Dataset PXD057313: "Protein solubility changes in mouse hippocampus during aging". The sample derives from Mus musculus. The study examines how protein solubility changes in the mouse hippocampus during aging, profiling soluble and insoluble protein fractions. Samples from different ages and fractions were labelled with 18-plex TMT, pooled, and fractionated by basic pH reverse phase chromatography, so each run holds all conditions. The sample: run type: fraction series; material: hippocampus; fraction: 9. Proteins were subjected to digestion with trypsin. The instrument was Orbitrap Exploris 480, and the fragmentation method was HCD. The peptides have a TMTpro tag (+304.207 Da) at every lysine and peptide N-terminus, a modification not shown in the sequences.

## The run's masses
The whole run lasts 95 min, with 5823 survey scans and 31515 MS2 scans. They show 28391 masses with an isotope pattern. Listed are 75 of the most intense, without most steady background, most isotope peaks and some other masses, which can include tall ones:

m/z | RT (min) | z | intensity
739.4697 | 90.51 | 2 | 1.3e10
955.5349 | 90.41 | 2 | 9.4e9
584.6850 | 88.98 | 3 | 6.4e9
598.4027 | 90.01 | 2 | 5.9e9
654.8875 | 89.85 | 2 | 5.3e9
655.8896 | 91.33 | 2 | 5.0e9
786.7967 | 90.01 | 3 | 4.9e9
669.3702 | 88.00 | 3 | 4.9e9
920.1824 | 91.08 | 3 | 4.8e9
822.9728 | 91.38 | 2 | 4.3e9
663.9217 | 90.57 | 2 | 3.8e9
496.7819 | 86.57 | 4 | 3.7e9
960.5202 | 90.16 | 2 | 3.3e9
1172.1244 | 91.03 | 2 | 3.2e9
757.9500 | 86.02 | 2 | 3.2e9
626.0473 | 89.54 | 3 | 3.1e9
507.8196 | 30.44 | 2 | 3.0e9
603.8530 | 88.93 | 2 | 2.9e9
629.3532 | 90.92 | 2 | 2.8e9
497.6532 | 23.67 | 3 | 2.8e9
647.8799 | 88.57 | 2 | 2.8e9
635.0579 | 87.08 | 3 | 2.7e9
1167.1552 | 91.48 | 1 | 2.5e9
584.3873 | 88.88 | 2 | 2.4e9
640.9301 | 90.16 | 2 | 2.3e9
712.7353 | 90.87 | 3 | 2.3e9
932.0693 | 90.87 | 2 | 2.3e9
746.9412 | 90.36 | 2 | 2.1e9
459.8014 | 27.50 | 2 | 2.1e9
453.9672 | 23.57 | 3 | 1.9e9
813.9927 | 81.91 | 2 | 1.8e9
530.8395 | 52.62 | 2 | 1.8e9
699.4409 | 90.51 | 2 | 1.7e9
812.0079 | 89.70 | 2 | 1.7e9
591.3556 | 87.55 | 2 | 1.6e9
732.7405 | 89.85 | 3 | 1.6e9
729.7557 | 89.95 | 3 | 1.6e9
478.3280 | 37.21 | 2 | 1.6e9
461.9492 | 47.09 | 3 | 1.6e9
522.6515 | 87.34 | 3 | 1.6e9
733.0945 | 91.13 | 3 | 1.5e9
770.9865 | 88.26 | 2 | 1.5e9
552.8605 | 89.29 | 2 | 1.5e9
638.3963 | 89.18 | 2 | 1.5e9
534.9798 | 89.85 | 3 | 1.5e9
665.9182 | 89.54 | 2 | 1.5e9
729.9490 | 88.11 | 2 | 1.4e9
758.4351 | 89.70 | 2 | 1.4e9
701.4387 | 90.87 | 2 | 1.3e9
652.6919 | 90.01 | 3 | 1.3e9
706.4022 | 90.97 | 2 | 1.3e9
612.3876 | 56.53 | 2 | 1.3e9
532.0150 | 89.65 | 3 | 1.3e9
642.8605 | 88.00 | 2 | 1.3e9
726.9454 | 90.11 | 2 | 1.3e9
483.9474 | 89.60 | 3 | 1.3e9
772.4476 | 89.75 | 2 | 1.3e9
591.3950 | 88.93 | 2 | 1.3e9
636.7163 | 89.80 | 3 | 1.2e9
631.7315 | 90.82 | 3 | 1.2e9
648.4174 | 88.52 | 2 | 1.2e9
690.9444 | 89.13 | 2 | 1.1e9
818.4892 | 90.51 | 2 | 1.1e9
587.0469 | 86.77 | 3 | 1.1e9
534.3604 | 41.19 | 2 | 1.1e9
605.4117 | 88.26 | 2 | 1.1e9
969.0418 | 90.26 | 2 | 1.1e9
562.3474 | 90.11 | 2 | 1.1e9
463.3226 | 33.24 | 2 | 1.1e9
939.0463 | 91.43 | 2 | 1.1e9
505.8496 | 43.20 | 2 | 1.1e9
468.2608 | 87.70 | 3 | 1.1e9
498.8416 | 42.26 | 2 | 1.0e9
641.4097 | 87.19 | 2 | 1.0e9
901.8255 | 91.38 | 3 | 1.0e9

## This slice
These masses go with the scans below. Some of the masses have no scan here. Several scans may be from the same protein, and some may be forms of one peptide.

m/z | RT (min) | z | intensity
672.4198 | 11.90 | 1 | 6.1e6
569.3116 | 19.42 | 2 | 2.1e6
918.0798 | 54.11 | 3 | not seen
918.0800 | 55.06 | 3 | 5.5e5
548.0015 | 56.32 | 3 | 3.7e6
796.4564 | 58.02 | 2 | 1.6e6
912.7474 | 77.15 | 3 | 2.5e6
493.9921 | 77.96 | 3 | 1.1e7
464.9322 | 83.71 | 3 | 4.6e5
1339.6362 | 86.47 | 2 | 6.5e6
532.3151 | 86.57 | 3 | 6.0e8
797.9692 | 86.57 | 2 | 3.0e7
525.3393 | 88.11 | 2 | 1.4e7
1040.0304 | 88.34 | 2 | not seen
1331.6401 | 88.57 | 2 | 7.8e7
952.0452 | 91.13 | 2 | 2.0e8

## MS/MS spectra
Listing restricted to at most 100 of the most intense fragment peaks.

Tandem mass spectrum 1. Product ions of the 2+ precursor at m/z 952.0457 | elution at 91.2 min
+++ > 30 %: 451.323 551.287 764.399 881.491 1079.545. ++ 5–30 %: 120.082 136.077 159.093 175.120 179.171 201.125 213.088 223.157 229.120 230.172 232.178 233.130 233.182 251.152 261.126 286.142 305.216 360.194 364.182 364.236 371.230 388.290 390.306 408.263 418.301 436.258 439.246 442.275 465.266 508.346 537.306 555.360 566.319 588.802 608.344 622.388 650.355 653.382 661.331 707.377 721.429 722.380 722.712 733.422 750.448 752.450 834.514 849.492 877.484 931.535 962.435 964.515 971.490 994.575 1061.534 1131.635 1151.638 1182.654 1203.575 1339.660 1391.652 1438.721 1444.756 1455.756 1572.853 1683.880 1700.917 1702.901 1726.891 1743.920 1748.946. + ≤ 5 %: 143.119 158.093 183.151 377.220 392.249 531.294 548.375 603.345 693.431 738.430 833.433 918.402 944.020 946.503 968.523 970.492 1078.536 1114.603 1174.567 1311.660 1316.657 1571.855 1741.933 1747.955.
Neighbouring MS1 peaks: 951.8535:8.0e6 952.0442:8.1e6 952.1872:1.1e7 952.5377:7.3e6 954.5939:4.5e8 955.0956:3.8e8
Ion assignments: 451.323 is y1 +K; 653.382 is y3 +SD; 752.450 is y4 +V; 968.523 is y6 +TD; 1182.654 is y8 +LT; 436.258 is b1 +M; 537.306 is b2 +T; 608.344 is b3 +A; 721.429 is b4 +I; 834.514 is b5 +L; 1151.638 is b8 +TTD; 408.263 is a1; 693.431 is a4; 305.216 is tag ion
Top hit: MTAILTTDVSDK (confidence 90%)
Source protein: Ankyrin-2 (Ank2, Q8C8R3)

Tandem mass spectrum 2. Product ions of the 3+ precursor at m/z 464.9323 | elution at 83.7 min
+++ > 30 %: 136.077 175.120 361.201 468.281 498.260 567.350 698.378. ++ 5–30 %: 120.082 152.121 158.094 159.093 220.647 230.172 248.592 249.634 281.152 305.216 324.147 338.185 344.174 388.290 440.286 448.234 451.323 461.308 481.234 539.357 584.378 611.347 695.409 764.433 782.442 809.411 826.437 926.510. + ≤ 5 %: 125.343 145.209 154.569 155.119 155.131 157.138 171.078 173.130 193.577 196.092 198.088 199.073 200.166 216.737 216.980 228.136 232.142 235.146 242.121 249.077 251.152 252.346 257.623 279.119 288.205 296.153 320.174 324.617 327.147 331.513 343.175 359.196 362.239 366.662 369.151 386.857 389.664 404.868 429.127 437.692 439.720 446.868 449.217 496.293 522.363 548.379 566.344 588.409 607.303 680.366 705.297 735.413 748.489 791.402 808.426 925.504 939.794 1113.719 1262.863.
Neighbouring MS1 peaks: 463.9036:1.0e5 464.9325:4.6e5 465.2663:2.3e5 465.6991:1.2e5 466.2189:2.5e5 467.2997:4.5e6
Ion assignments: 175.120 is y1 +R; 361.201 is y2 +W; 498.260 is y3 +H; 249.634 is y3++; 611.347 is y4 +I; 698.378 is y5 +S; 826.437 is y6 +Q; 925.504 is y7 +V; 468.281 is b1 +Y; 567.350 is b2 +V; 695.409 is b3 +Q; 782.442 is b4 +S; 158.094 is y1-NH3; 344.174 is y2-NH3; 481.234 is y3-NH3; 680.366 is y5-H2O; 808.426 is y6-H2O; 809.411 is y6-NH3; 764.433 is b4-H2O; 440.286 is a1; 539.357 is a2; 228.136 is VQ internal; 251.152 is IH internal; 296.153 is HW-CO internal; 320.174 is SIH-H2O internal; 324.147 is HW internal; 338.185 is SIH internal; 136.077 is imm(Y); 159.093 is imm(W); 305.216 is tag ion
Top hit: YVQSIHWR (confidence 99%)
Source protein: Protein furry homolog (Fry, E9Q8I9)

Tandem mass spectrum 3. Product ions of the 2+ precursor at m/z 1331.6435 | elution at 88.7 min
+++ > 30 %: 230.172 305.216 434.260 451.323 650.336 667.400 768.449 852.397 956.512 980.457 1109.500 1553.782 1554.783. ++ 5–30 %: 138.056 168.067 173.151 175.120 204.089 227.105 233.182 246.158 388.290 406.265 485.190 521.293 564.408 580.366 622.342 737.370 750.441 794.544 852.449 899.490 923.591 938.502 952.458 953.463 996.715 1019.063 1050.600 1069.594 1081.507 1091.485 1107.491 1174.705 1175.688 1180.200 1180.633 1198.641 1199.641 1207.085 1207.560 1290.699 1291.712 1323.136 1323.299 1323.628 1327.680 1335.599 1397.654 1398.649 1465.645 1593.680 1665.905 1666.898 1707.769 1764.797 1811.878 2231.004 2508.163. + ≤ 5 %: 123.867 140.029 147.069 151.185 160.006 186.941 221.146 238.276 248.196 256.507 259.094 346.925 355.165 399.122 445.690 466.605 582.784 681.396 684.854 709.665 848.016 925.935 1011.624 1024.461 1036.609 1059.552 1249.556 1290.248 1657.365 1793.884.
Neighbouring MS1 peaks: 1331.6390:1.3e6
Ion assignments: 451.323 is y1 +K; 580.366 is y2 +E; 667.400 is y3 +S; 768.449 is y4 +T; 899.490 is y5 +M; 956.512 is y6 +G; 1069.594 is y7 +I; 1198.641 is y8 +E; 1327.680 is y9 +E; 1553.782 is y11 +PE; 434.260 is b1 +E; 521.293 is b2 +S; 650.336 is b3 +E; 737.370 is b4 +S; 852.397 is b5 +D; 980.457 is b6 +Q; 1109.500 is b7 +E; 1335.599 is b9 +PE; 1593.680 is b11 +EE; 750.441 is y4-H2O; 938.502 is y6-H2O; 1180.633 is y8-H2O; 1091.485 is b7-H2O; 406.265 is a1; 622.342 is a3; 952.458 is a6; 1081.507 is a7; 1323.136 is precursor-NH3++; 227.105 is EP internal; 259.094 is EE internal; 355.165 is QEP internal; 485.190 is EPEE internal; 305.216 is tag ion; 953.463 is a6 isotope; 1199.641 is y8 isotope; 1323.628 is precursor-NH3++ isotope; 1554.783 is y11 isotope
Top hit: ESESDQEPEEEIGMTSEK (confidence 99%)
Source protein: Ankyrin-2 (Ank2, Q8C8R3)

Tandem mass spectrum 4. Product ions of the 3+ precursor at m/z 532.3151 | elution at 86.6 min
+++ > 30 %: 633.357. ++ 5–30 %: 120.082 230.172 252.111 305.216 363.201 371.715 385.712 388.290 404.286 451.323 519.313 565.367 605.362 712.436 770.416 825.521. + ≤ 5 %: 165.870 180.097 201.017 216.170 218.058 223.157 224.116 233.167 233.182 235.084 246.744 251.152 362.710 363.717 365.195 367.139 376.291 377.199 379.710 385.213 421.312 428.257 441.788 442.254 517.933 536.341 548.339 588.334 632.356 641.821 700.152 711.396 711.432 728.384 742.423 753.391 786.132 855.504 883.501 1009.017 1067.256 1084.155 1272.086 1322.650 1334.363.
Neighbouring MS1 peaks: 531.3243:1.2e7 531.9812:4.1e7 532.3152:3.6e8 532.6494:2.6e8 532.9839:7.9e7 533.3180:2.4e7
Ion assignments: 451.323 is y1 +K; 565.367 is y2 +N; 712.436 is y3 +F; 825.521 is y4 +L; 404.286 is b1 +V; 519.313 is b2 +D; 633.357 is b3 +N; 770.416 is b4 +H; 385.712 is b4++; 883.501 is b5 +L; 442.254 is b5++; 548.339 is y2-NH3; 753.391 is b4-NH3; 377.199 is b4-NH3++; 376.291 is a1; 605.362 is a3; 742.423 is a4; 855.504 is a5; 223.157 is HL-CO internal; 224.116 is NH-CO internal; 251.152 is HL internal; 252.111 is NH internal; 365.195 is NHL internal; 367.139 is DNH internal; 120.082 is imm(F); 305.216 is tag ion
Top hit: VDNHLFNK (confidence 99%)
Source protein: Phosphatidylinositol 5-phosphate 4-kinase type-2 beta (Pip4k2b, Q80XI4) (or a close relative)

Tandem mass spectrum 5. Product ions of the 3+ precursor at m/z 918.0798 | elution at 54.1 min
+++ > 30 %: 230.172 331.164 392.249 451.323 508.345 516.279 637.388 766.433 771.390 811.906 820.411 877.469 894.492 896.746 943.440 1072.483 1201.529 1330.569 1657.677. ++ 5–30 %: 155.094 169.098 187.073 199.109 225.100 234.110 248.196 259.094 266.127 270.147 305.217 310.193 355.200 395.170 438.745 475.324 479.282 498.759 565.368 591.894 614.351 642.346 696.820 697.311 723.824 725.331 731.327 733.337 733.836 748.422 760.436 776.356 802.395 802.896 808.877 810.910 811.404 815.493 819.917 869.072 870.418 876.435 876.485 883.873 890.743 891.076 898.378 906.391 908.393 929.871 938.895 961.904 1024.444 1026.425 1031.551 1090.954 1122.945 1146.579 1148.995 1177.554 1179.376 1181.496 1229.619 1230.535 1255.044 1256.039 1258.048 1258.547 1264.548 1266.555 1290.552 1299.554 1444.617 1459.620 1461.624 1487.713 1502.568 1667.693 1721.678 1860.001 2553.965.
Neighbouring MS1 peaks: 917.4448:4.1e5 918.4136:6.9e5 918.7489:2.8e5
Ion assignments: 451.323 is y1 +K; 508.345 is y2 +G; 637.388 is y3 +E; 766.433 is y4 +E; 894.492 is y5 +Q; 1031.551 is y6 +H; 516.279 is y6++; 1146.579 is y7 +D; 776.356 is y10++ +EEM(+15.99); 392.249 is b1 +S; 479.282 is b2 +S; 642.346 is b3 +Y; 771.390 is b4 +E; 943.440 is b6 +GD; 1072.483 is b7 +E; 1201.529 is b8 +E; 1330.569 is b9 +E; 1459.620 is b10 +E; 1721.678 is b12 +M(+15.99)D; 929.871 is b13++ +H; 1122.945 is b16++ +QEE; 310.193 is y3-H2O++; 748.422 is y4-H2O; 876.485 is y5-H2O; 877.469 is y5-NH3; 438.745 is y5-H2O++; 1229.619 is y8-CH4SO; 1487.713 is y10-CH4SO; 1657.677 is b12-CH4SO; 614.351 is a3; 896.746 is precursor-CH4SO+++; 187.073 is EG internal; 259.094 is EE internal; 266.127 is HQ internal; 395.170 is HQE internal; 305.217 is tag ion
Top hit: SSYEGDEEEEM(+15.99)DHQEEGK (confidence 99%)
Source protein: Ubiquitin carboxyl-terminal hydrolase 4 (Usp4, P35123)

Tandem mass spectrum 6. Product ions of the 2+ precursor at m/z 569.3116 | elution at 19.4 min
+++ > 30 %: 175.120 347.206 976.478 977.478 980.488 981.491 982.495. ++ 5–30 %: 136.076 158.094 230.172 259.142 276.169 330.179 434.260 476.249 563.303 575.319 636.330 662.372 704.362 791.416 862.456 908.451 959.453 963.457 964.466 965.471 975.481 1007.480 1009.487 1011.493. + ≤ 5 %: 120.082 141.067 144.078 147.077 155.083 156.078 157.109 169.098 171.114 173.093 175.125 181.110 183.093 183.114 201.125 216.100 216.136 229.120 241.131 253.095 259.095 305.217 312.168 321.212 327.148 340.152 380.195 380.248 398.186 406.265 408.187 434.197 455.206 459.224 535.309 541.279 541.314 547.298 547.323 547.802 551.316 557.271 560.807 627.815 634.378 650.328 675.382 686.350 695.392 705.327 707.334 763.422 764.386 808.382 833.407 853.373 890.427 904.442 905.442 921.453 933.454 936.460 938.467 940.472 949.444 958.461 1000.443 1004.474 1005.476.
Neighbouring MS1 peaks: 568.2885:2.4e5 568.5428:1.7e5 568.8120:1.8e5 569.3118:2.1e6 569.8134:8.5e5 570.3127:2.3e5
Ion assignments: 175.120 is y1 +R; 276.169 is y2 +T; 347.206 is y3 +A; 476.249 is y4 +E; 575.319 is y5 +V; 704.362 is y6 +E; 434.260 is b1 +E; 563.303 is b2 +E; 662.372 is b3 +V; 791.416 is b4 +E; 862.456 is b5 +A; 157.109 is y1-H2O; 158.094 is y1-NH3; 259.142 is y2-NH3; 330.179 is y3-NH3; 459.224 is y4-NH3; 686.350 is y6-H2O; 406.265 is a1; 535.309 is a2; 634.378 is a3; 763.422 is a4; 305.217 is tag ion
Top hit: EEVEATR (confidence 99%)
Source protein: Large ribosomal subunit protein mL37 (Mrpl37, Q921S7)

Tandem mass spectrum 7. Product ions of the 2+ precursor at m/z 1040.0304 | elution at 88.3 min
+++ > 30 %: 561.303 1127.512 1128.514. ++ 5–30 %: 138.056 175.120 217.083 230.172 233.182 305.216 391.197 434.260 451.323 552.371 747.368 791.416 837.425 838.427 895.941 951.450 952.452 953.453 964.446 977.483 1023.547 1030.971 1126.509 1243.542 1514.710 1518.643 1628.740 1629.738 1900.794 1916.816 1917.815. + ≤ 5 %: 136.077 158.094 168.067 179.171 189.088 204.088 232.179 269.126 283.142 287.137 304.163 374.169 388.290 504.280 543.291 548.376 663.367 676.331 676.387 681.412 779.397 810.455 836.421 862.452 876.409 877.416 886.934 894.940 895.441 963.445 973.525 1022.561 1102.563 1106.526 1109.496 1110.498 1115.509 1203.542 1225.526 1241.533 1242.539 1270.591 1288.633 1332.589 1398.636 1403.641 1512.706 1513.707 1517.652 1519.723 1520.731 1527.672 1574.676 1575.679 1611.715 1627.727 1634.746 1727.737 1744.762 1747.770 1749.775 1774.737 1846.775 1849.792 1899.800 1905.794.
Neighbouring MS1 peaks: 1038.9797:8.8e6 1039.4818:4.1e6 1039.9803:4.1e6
Ion assignments: 451.323 is y1 +K; 552.371 is y2 +T; 681.412 is y3 +E; 810.455 is y4 +E; 973.525 is y5 +Y; 1102.563 is y6 +E; 1288.633 is y8 +AD; 1403.641 is y9 +D; 434.260 is b1 +E; 676.387 is b3 +EL; 791.416 is b4 +D; 862.452 is b5 +A; 977.483 is b6 +D; 1106.526 is b7 +E; 1398.636 is b9 +YE; 1527.672 is b10 +E; 1628.740 is b11 +T; 136.077 is imm(Y); 305.216 is tag ion; 1629.738 is b11 isotope
Top hit: EELDADEYEETK (confidence 90%)
Source protein: Protein LZIC (Lzic, Q8K3C3)

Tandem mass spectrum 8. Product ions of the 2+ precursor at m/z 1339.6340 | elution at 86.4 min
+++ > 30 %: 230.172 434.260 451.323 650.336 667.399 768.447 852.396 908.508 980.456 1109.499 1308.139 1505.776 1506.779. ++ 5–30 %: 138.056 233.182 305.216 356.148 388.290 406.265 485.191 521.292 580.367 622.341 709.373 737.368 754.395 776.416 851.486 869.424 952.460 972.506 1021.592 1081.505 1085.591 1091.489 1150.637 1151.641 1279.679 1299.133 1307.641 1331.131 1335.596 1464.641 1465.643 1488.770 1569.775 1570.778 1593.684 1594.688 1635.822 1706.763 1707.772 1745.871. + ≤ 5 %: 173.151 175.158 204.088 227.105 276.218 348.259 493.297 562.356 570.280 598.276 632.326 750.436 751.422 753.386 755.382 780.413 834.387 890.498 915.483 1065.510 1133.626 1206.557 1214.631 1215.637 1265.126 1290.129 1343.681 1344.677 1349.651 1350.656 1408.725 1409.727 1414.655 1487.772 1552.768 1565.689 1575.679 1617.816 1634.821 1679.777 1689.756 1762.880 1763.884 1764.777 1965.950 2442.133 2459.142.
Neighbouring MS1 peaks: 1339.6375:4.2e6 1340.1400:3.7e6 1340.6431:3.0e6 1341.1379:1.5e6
Relative to scan 3, the neutral mass is about 15.98 Da heavier. The peaks in common include scan 3's b6, b7, b9, b11, y1, y2, y3 and y4. Shifted by that mass: that scan's y5 to 915.483, y6 to 972.506, y7 to 1085.591, y8 to 1214.631, y9 to 1343.681.
Ion assignments: 451.323 is y1 +K; 580.367 is y2 +E; 667.399 is y3 +S; 768.447 is y4 +T; 915.483 is y5 +M(+15.99); 972.506 is y6 +G; 1085.591 is y7 +I; 1214.631 is y8 +E; 1343.681 is y9 +E; 1569.775 is y11 +PE; 434.260 is b1 +E; 521.292 is b2 +S; 650.336 is b3 +E; 737.368 is b4 +S; 852.396 is b5 +D; 980.456 is b6 +Q; 1109.499 is b7 +E; 1206.557 is b8 +P; 1335.596 is b9 +E; 1464.641 is b10 +E; 1593.684 is b11 +E; 1706.763 is b12 +I; 562.356 is y2-H2O; 750.436 is y4-H2O; 751.422 is y4-NH3; 851.486 is y5-CH4SO; 908.508 is y6-CH4SO; 1021.592 is y7-CH4SO; 1150.637 is y8-CH4SO; 1279.679 is y9-CH4SO; 1408.725 is y10-CH4SO; 1505.776 is y11-CH4SO; 1634.821 is y12-CH4SO; 1762.880 is y13-CH4SO; 632.326 is b3-H2O; 834.387 is b5-H2O; 1091.489 is b7-H2O; 1575.679 is b11-H2O; 1689.756 is b12-NH3; 406.265 is a1; 493.297 is a2; 622.341 is a3; 709.373 is a4; 952.460 is a6; 1081.505 is a7; 1565.689 is a11; 1307.641 is precursor-CH4SO++; 1331.131 is precursor-NH3++; 227.105 is EP internal; 356.148 is EPE internal; 485.191 is EPEE internal; 598.276 is PEEEI internal; 305.216 is tag ion; 1151.641 is y8-CH4SO isotope; 1215.637 is y8 isotope; 1344.677 is y9 isotope; 1409.727 is y10-CH4SO isotope; 1465.643 is b10 isotope; 1506.779 is y11-CH4SO isotope; 1570.778 is y11 isotope; 1594.688 is b11 isotope; 1635.822 is y12-CH4SO isotope; 1763.884 is y13-CH4SO isotope
Top hit: ESESDQEPEEEIGM(+15.99)TSEK (confidence 99%)
Source protein: Ankyrin-2 (Ank2, Q8C8R3)

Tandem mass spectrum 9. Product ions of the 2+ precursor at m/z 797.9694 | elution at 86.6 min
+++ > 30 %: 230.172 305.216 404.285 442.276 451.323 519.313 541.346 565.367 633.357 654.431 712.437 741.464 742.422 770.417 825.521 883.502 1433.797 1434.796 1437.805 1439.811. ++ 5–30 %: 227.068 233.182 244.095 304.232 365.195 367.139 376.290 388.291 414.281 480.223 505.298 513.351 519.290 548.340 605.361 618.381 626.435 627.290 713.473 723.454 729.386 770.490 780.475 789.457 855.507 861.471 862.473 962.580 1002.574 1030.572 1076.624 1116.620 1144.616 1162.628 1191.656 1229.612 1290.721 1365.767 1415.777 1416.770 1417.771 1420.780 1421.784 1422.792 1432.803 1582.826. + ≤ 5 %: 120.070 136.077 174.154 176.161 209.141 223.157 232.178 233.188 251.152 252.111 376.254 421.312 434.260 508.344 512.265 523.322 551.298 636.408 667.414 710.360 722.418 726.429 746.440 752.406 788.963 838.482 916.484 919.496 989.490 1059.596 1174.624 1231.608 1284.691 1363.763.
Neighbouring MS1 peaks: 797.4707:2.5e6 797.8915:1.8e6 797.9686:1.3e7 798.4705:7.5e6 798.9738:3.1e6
Same neutral mass as scan 4, at another charge and at about the same time. The peaks in common include that scan's b2, b3, b4, b5, y1, y2, y3 and y4.
Ion assignments: 451.323 is y1 +K; 565.367 is y2 +N; 712.437 is y3 +F; 825.521 is y4 +L; 962.580 is y5 +H; 1076.624 is y6 +N; 1191.656 is y7 +D; 404.285 is b1 +V; 519.313 is b2 +D; 633.357 is b3 +N; 770.417 is b4 +H; 883.502 is b5 +L; 1030.572 is b6 +F; 1144.616 is b7 +N; 548.340 is y2-NH3; 1059.596 is y6-NH3; 1174.624 is y7-NH3; 752.406 is b4-H2O; 376.290 is a1; 605.361 is a3; 742.422 is a4; 855.507 is a5; 1002.574 is a6; 1116.620 is a7; 788.963 is precursor-H2O++; 789.457 is precursor-NH3++; 365.195 is NHL internal; 367.139 is DNH internal; 480.223 is DNHL internal; 512.265 is NHLF internal; 305.216 is tag ion
Top hit: VDNHLFNK (confidence 99%)
Source protein: Phosphatidylinositol 5-phosphate 4-kinase type-2 beta (Pip4k2b, Q80XI4) (or a close relative)

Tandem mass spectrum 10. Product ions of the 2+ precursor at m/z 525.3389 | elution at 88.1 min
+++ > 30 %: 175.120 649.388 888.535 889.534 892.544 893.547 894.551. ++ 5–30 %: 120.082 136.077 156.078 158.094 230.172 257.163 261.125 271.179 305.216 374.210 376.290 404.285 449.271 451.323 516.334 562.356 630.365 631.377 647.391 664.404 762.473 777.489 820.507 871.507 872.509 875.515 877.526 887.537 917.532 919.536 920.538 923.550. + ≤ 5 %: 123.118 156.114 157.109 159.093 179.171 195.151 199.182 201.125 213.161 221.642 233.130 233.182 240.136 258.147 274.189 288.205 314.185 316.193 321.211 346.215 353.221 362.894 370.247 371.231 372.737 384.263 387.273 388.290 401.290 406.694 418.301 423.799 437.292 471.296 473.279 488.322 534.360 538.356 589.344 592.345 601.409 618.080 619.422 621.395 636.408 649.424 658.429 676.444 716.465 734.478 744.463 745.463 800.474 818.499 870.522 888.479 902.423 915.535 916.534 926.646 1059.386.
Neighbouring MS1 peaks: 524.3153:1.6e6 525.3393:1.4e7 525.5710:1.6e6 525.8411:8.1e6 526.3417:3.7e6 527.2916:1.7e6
Ion assignments: 175.120 is y1 +R; 288.205 is y2 +L; 401.290 is y3 +L; 488.322 is y4 +S; 601.409 is y5 +L; 658.429 is y6 +G; 449.271 is b2 +SG; 562.356 is b3 +L; 649.388 is b4 +S; 762.473 is b5 +L; 157.109 is y1-H2O; 158.094 is y1-NH3; 271.179 is y2-NH3; 384.263 is y3-NH3; 471.296 is y4-NH3; 631.377 is b4-H2O; 744.463 is b5-H2O; 534.360 is a3; 621.395 is a4; 734.478 is a5; 516.334 is precursor-H2O++; 240.136 is GLS-H2O internal; 258.147 is GLS internal; 371.231 is GLSL internal; 305.216 is tag ion
Top hit: SGLSLLR (confidence 80%) or SGLSILR (confidence 20%)
Source protein: Stalled ribosome sensor GCN1 (Gcn1, E9PVA8) (or a close relative)

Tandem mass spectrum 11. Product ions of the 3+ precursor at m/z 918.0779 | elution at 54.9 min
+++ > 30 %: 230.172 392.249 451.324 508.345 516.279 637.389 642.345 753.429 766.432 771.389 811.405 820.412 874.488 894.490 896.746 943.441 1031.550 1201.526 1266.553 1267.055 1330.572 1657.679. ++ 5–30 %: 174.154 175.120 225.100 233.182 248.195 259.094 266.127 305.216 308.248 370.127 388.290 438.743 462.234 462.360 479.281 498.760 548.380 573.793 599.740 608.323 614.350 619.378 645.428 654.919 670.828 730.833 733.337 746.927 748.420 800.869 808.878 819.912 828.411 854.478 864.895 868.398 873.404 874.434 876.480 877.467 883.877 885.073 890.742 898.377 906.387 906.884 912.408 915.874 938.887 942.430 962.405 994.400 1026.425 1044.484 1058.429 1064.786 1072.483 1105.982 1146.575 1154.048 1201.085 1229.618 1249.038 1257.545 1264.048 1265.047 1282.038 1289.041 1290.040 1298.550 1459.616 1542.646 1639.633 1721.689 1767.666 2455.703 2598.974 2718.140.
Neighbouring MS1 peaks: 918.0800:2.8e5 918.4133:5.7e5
Same precursor as scan 5. Recurring here: that scan's y1, y2, y3, y4, y5, y6, y6++ and y7.
Ion assignments: 451.324 is y1 +K; 508.345 is y2 +G; 637.389 is y3 +E; 766.432 is y4 +E; 894.490 is y5 +Q; 1031.550 is y6 +H; 516.279 is y6++; 1146.575 is y7 +D; 573.793 is y7++; 392.249 is b1 +S; 479.281 is b2 +S; 642.345 is b3 +Y; 771.389 is b4 +E; 828.411 is b5 +G; 943.441 is b6 +D; 1072.483 is b7 +E; 1201.526 is b8 +E; 1330.572 is b9 +E; 1459.616 is b10 +E; 1721.689 is b12 +M(+15.99)D; 1058.429 is b15++ +HQE; 619.378 is y3-H2O; 748.420 is y4-H2O; 876.480 is y5-H2O; 877.467 is y5-NH3; 438.743 is y5-H2O++; 1229.618 is y8-CH4SO; 1542.646 is b11-CH4SO; 1657.679 is b12-CH4SO; 614.350 is a3; 1044.484 is a7; 896.746 is precursor-CH4SO+++; 912.408 is precursor-NH3+++; 259.094 is EE internal; 266.127 is HQ internal; 305.216 is tag ion
Top hit: SSYEGDEEEEM(+15.99)DHQEEGK (confidence 99%)
Source protein: Ubiquitin carboxyl-terminal hydrolase 4 (Usp4, P35123)

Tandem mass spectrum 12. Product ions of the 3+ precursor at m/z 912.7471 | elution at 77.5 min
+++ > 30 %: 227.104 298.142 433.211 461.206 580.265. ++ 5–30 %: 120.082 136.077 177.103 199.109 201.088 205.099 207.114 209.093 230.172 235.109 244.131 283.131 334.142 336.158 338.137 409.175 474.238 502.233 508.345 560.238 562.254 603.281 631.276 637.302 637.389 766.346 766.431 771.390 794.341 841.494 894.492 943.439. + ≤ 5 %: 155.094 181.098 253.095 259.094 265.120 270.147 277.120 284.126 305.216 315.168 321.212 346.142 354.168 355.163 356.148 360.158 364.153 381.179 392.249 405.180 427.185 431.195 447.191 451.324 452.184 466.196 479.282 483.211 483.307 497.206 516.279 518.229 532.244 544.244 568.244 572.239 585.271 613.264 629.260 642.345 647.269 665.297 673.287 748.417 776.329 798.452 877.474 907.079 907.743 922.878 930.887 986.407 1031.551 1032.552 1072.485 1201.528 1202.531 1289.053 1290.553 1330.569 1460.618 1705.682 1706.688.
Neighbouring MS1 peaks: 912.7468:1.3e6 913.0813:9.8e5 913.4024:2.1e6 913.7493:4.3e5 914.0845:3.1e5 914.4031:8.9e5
Relative to scan 11, this peptide measures about 15.99 Da lighter. The peaks in common include scan 11's b9, y1, y2, y3, y4, y5, y6 and y6++. Moved by the same mass: that scan's b12 to 1705.682.
Ion assignments: 451.324 is y1 +K; 508.345 is y2 +G; 637.389 is y3 +E; 766.431 is y4 +E; 894.492 is y5 +Q; 1031.551 is y6 +H; 516.279 is y6++; 392.249 is b1 +S; 479.282 is b2 +S; 642.345 is b3 +Y; 771.390 is b4 +E; 943.439 is b6 +GD; 1072.485 is b7 +E; 1201.528 is b8 +E; 1330.569 is b9 +E; 1705.682 is b12 +EMD; 748.417 is y4-H2O; 907.079 is precursor-NH3+++; 136.077 is imm(Y); 305.216 is tag ion; 1032.552 is y6 isotope; 1202.531 is b8 isotope; 1706.688 is b12 isotope
Top hit: SSYEGDEEEEMDHQEEGK (confidence 90%)
Source protein: Ubiquitin carboxyl-terminal hydrolase 4 (Usp4, P35123)

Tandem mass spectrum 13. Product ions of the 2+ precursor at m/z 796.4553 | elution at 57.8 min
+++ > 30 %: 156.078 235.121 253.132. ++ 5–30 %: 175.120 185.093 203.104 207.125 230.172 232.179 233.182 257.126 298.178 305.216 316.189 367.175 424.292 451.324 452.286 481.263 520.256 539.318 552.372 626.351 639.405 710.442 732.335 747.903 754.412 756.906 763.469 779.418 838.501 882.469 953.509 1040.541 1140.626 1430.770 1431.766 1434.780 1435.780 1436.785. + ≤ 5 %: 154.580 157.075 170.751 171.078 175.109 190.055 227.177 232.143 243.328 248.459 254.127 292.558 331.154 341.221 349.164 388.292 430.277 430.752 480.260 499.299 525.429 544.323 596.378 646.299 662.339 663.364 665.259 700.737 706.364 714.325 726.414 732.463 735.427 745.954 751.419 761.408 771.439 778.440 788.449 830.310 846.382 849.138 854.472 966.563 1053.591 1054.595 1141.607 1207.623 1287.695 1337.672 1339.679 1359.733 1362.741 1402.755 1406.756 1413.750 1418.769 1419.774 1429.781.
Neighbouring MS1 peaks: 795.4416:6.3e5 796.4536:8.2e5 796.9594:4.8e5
Ion assignments: 451.324 is y1 +K; 552.372 is y2 +T; 639.405 is y3 +S; 710.442 is y4 +A; 838.501 is y5 +Q; 966.563 is y6 +Q; 1053.591 is y7 +S; 1140.626 is y8 +S; 452.286 is b1 +F; 539.318 is b2 +S; 626.351 is b3 +S; 754.412 is b4 +Q; 882.469 is b5 +Q; 953.509 is b6 +A; 1040.541 is b7 +S; 424.292 is a1; 726.414 is a4; 854.472 is a5; 305.216 is tag ion; 1054.595 is y7 isotope
Top hit: FSSQQASTK (confidence 99%)
Source protein: PC4 and SFRS1-interacting protein (Psip1, Q99JF8)

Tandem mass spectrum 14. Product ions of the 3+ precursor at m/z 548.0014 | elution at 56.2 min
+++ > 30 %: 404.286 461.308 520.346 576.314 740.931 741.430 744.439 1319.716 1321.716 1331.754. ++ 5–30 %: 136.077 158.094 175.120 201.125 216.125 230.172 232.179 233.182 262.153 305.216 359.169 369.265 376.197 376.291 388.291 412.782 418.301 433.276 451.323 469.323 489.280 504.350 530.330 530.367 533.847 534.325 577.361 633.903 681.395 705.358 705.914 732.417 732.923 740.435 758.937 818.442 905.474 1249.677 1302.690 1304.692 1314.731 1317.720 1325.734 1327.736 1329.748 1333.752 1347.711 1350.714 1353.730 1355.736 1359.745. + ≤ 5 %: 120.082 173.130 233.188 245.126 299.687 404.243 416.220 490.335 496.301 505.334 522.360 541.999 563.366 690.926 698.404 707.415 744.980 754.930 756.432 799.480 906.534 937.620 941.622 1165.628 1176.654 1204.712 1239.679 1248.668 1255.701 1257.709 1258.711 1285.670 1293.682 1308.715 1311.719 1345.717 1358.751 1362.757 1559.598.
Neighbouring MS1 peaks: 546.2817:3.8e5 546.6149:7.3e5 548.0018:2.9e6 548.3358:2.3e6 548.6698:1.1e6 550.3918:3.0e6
Ion assignments: 175.120 is y1 +R; 262.153 is y2 +S; 376.197 is y3 +N; 489.280 is y4 +I; 576.314 is y5 +S; 705.358 is y6 +E; 818.442 is y7 +L; 905.474 is y8 +S; 369.265 is b1++ +K; 412.782 is b2++ +S; 469.323 is b3++ +L; 533.847 is b4++ +E; 577.361 is b5++ +S; 633.903 is b6++ +I; 690.926 is b7++ +N; 158.094 is y1-NH3; 245.126 is y2-NH3; 359.169 is y3-NH3; 541.999 is precursor-H2O+++; 305.216 is tag ion
Top hit: KSLESINSR (confidence 99%)
Source protein: Large ribosomal subunit protein eL30 (Rpl30, P62889)

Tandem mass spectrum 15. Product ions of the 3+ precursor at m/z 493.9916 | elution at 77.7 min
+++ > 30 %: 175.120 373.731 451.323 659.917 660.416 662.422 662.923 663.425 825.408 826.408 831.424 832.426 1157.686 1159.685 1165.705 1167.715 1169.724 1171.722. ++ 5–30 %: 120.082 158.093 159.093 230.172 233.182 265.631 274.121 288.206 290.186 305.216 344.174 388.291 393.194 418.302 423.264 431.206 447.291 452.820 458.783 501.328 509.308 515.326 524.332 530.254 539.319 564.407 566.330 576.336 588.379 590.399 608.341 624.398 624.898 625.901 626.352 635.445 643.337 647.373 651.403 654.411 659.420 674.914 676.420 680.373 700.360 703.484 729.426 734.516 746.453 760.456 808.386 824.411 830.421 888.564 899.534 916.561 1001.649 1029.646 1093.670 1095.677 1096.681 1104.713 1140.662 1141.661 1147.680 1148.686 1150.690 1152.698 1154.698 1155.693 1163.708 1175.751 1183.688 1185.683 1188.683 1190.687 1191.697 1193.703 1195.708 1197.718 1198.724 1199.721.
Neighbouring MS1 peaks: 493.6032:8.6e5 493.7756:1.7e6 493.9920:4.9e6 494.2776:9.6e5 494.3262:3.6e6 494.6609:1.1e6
Ion assignments: 451.323 is y1 +K; 564.407 is y2 +I; 635.445 is y3 +A; 734.516 is y4 +V; 418.302 is b1 +L; 746.453 is b4 +RGD; 373.731 is b4++; 423.264 is b5++ +V; 916.561 is b6 +A; 458.783 is b6++; 1029.646 is b7 +I; 515.326 is b7++; 729.426 is b4-NH3; 899.534 is b6-NH3; 888.564 is a6; 1001.649 is a7; 305.216 is tag ion
Top hit: LRGDVAIK (confidence 65%) or something unlisted (confidence 35%)
Source protein: Arfaptin-2 (Arfip2, Q8K221), if the peptide is right

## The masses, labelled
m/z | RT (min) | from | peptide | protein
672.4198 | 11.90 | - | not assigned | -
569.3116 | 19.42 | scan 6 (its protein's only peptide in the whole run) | EEVEATR | Mrpl37 (rests on one peptide)
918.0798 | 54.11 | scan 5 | SSYEGDEEEEM(+15.99)DHQEEGK | Usp4
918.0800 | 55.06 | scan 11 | SSYEGDEEEEM(+15.99)DHQEEGK | Usp4
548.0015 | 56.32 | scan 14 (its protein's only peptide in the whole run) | KSLESINSR | Rpl30 (rests on one peptide)
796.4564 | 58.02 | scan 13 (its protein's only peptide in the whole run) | FSSQQASTK | Psip1 (rests on one peptide)
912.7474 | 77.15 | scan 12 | SSYEGDEEEEMDHQEEGK | Usp4
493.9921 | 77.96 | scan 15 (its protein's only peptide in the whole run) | LRGDVAIK (uncertain) | Arfip2, if the peptide is right (rests on one peptide)
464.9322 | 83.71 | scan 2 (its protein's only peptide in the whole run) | YVQSIHWR | Fry (rests on one peptide)
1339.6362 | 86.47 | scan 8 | ESESDQEPEEEIGM(+15.99)TSEK | Ank2
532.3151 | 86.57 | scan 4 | VDNHLFNK | Pip4k2b (or a close relative)
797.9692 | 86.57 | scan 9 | VDNHLFNK | Pip4k2b (or a close relative)
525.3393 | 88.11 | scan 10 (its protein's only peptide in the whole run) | SGLSLLR (I or L uncertain) | Gcn1 (or a close relative) (rests on one peptide)
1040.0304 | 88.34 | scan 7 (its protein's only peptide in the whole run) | EELDADEYEETK | Lzic (rests on one peptide)
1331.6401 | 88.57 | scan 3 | ESESDQEPEEEIGMTSEK | Ank2
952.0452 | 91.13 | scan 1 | MTAILTTDVSDK | Ank2

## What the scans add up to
- Scans 1, 3 and 8: 2 peptides of Ankyrin-2 (Ank2, Q8C8R3). These scans cover residues 1425-1442 and 1484-1495 of its 3898 residues.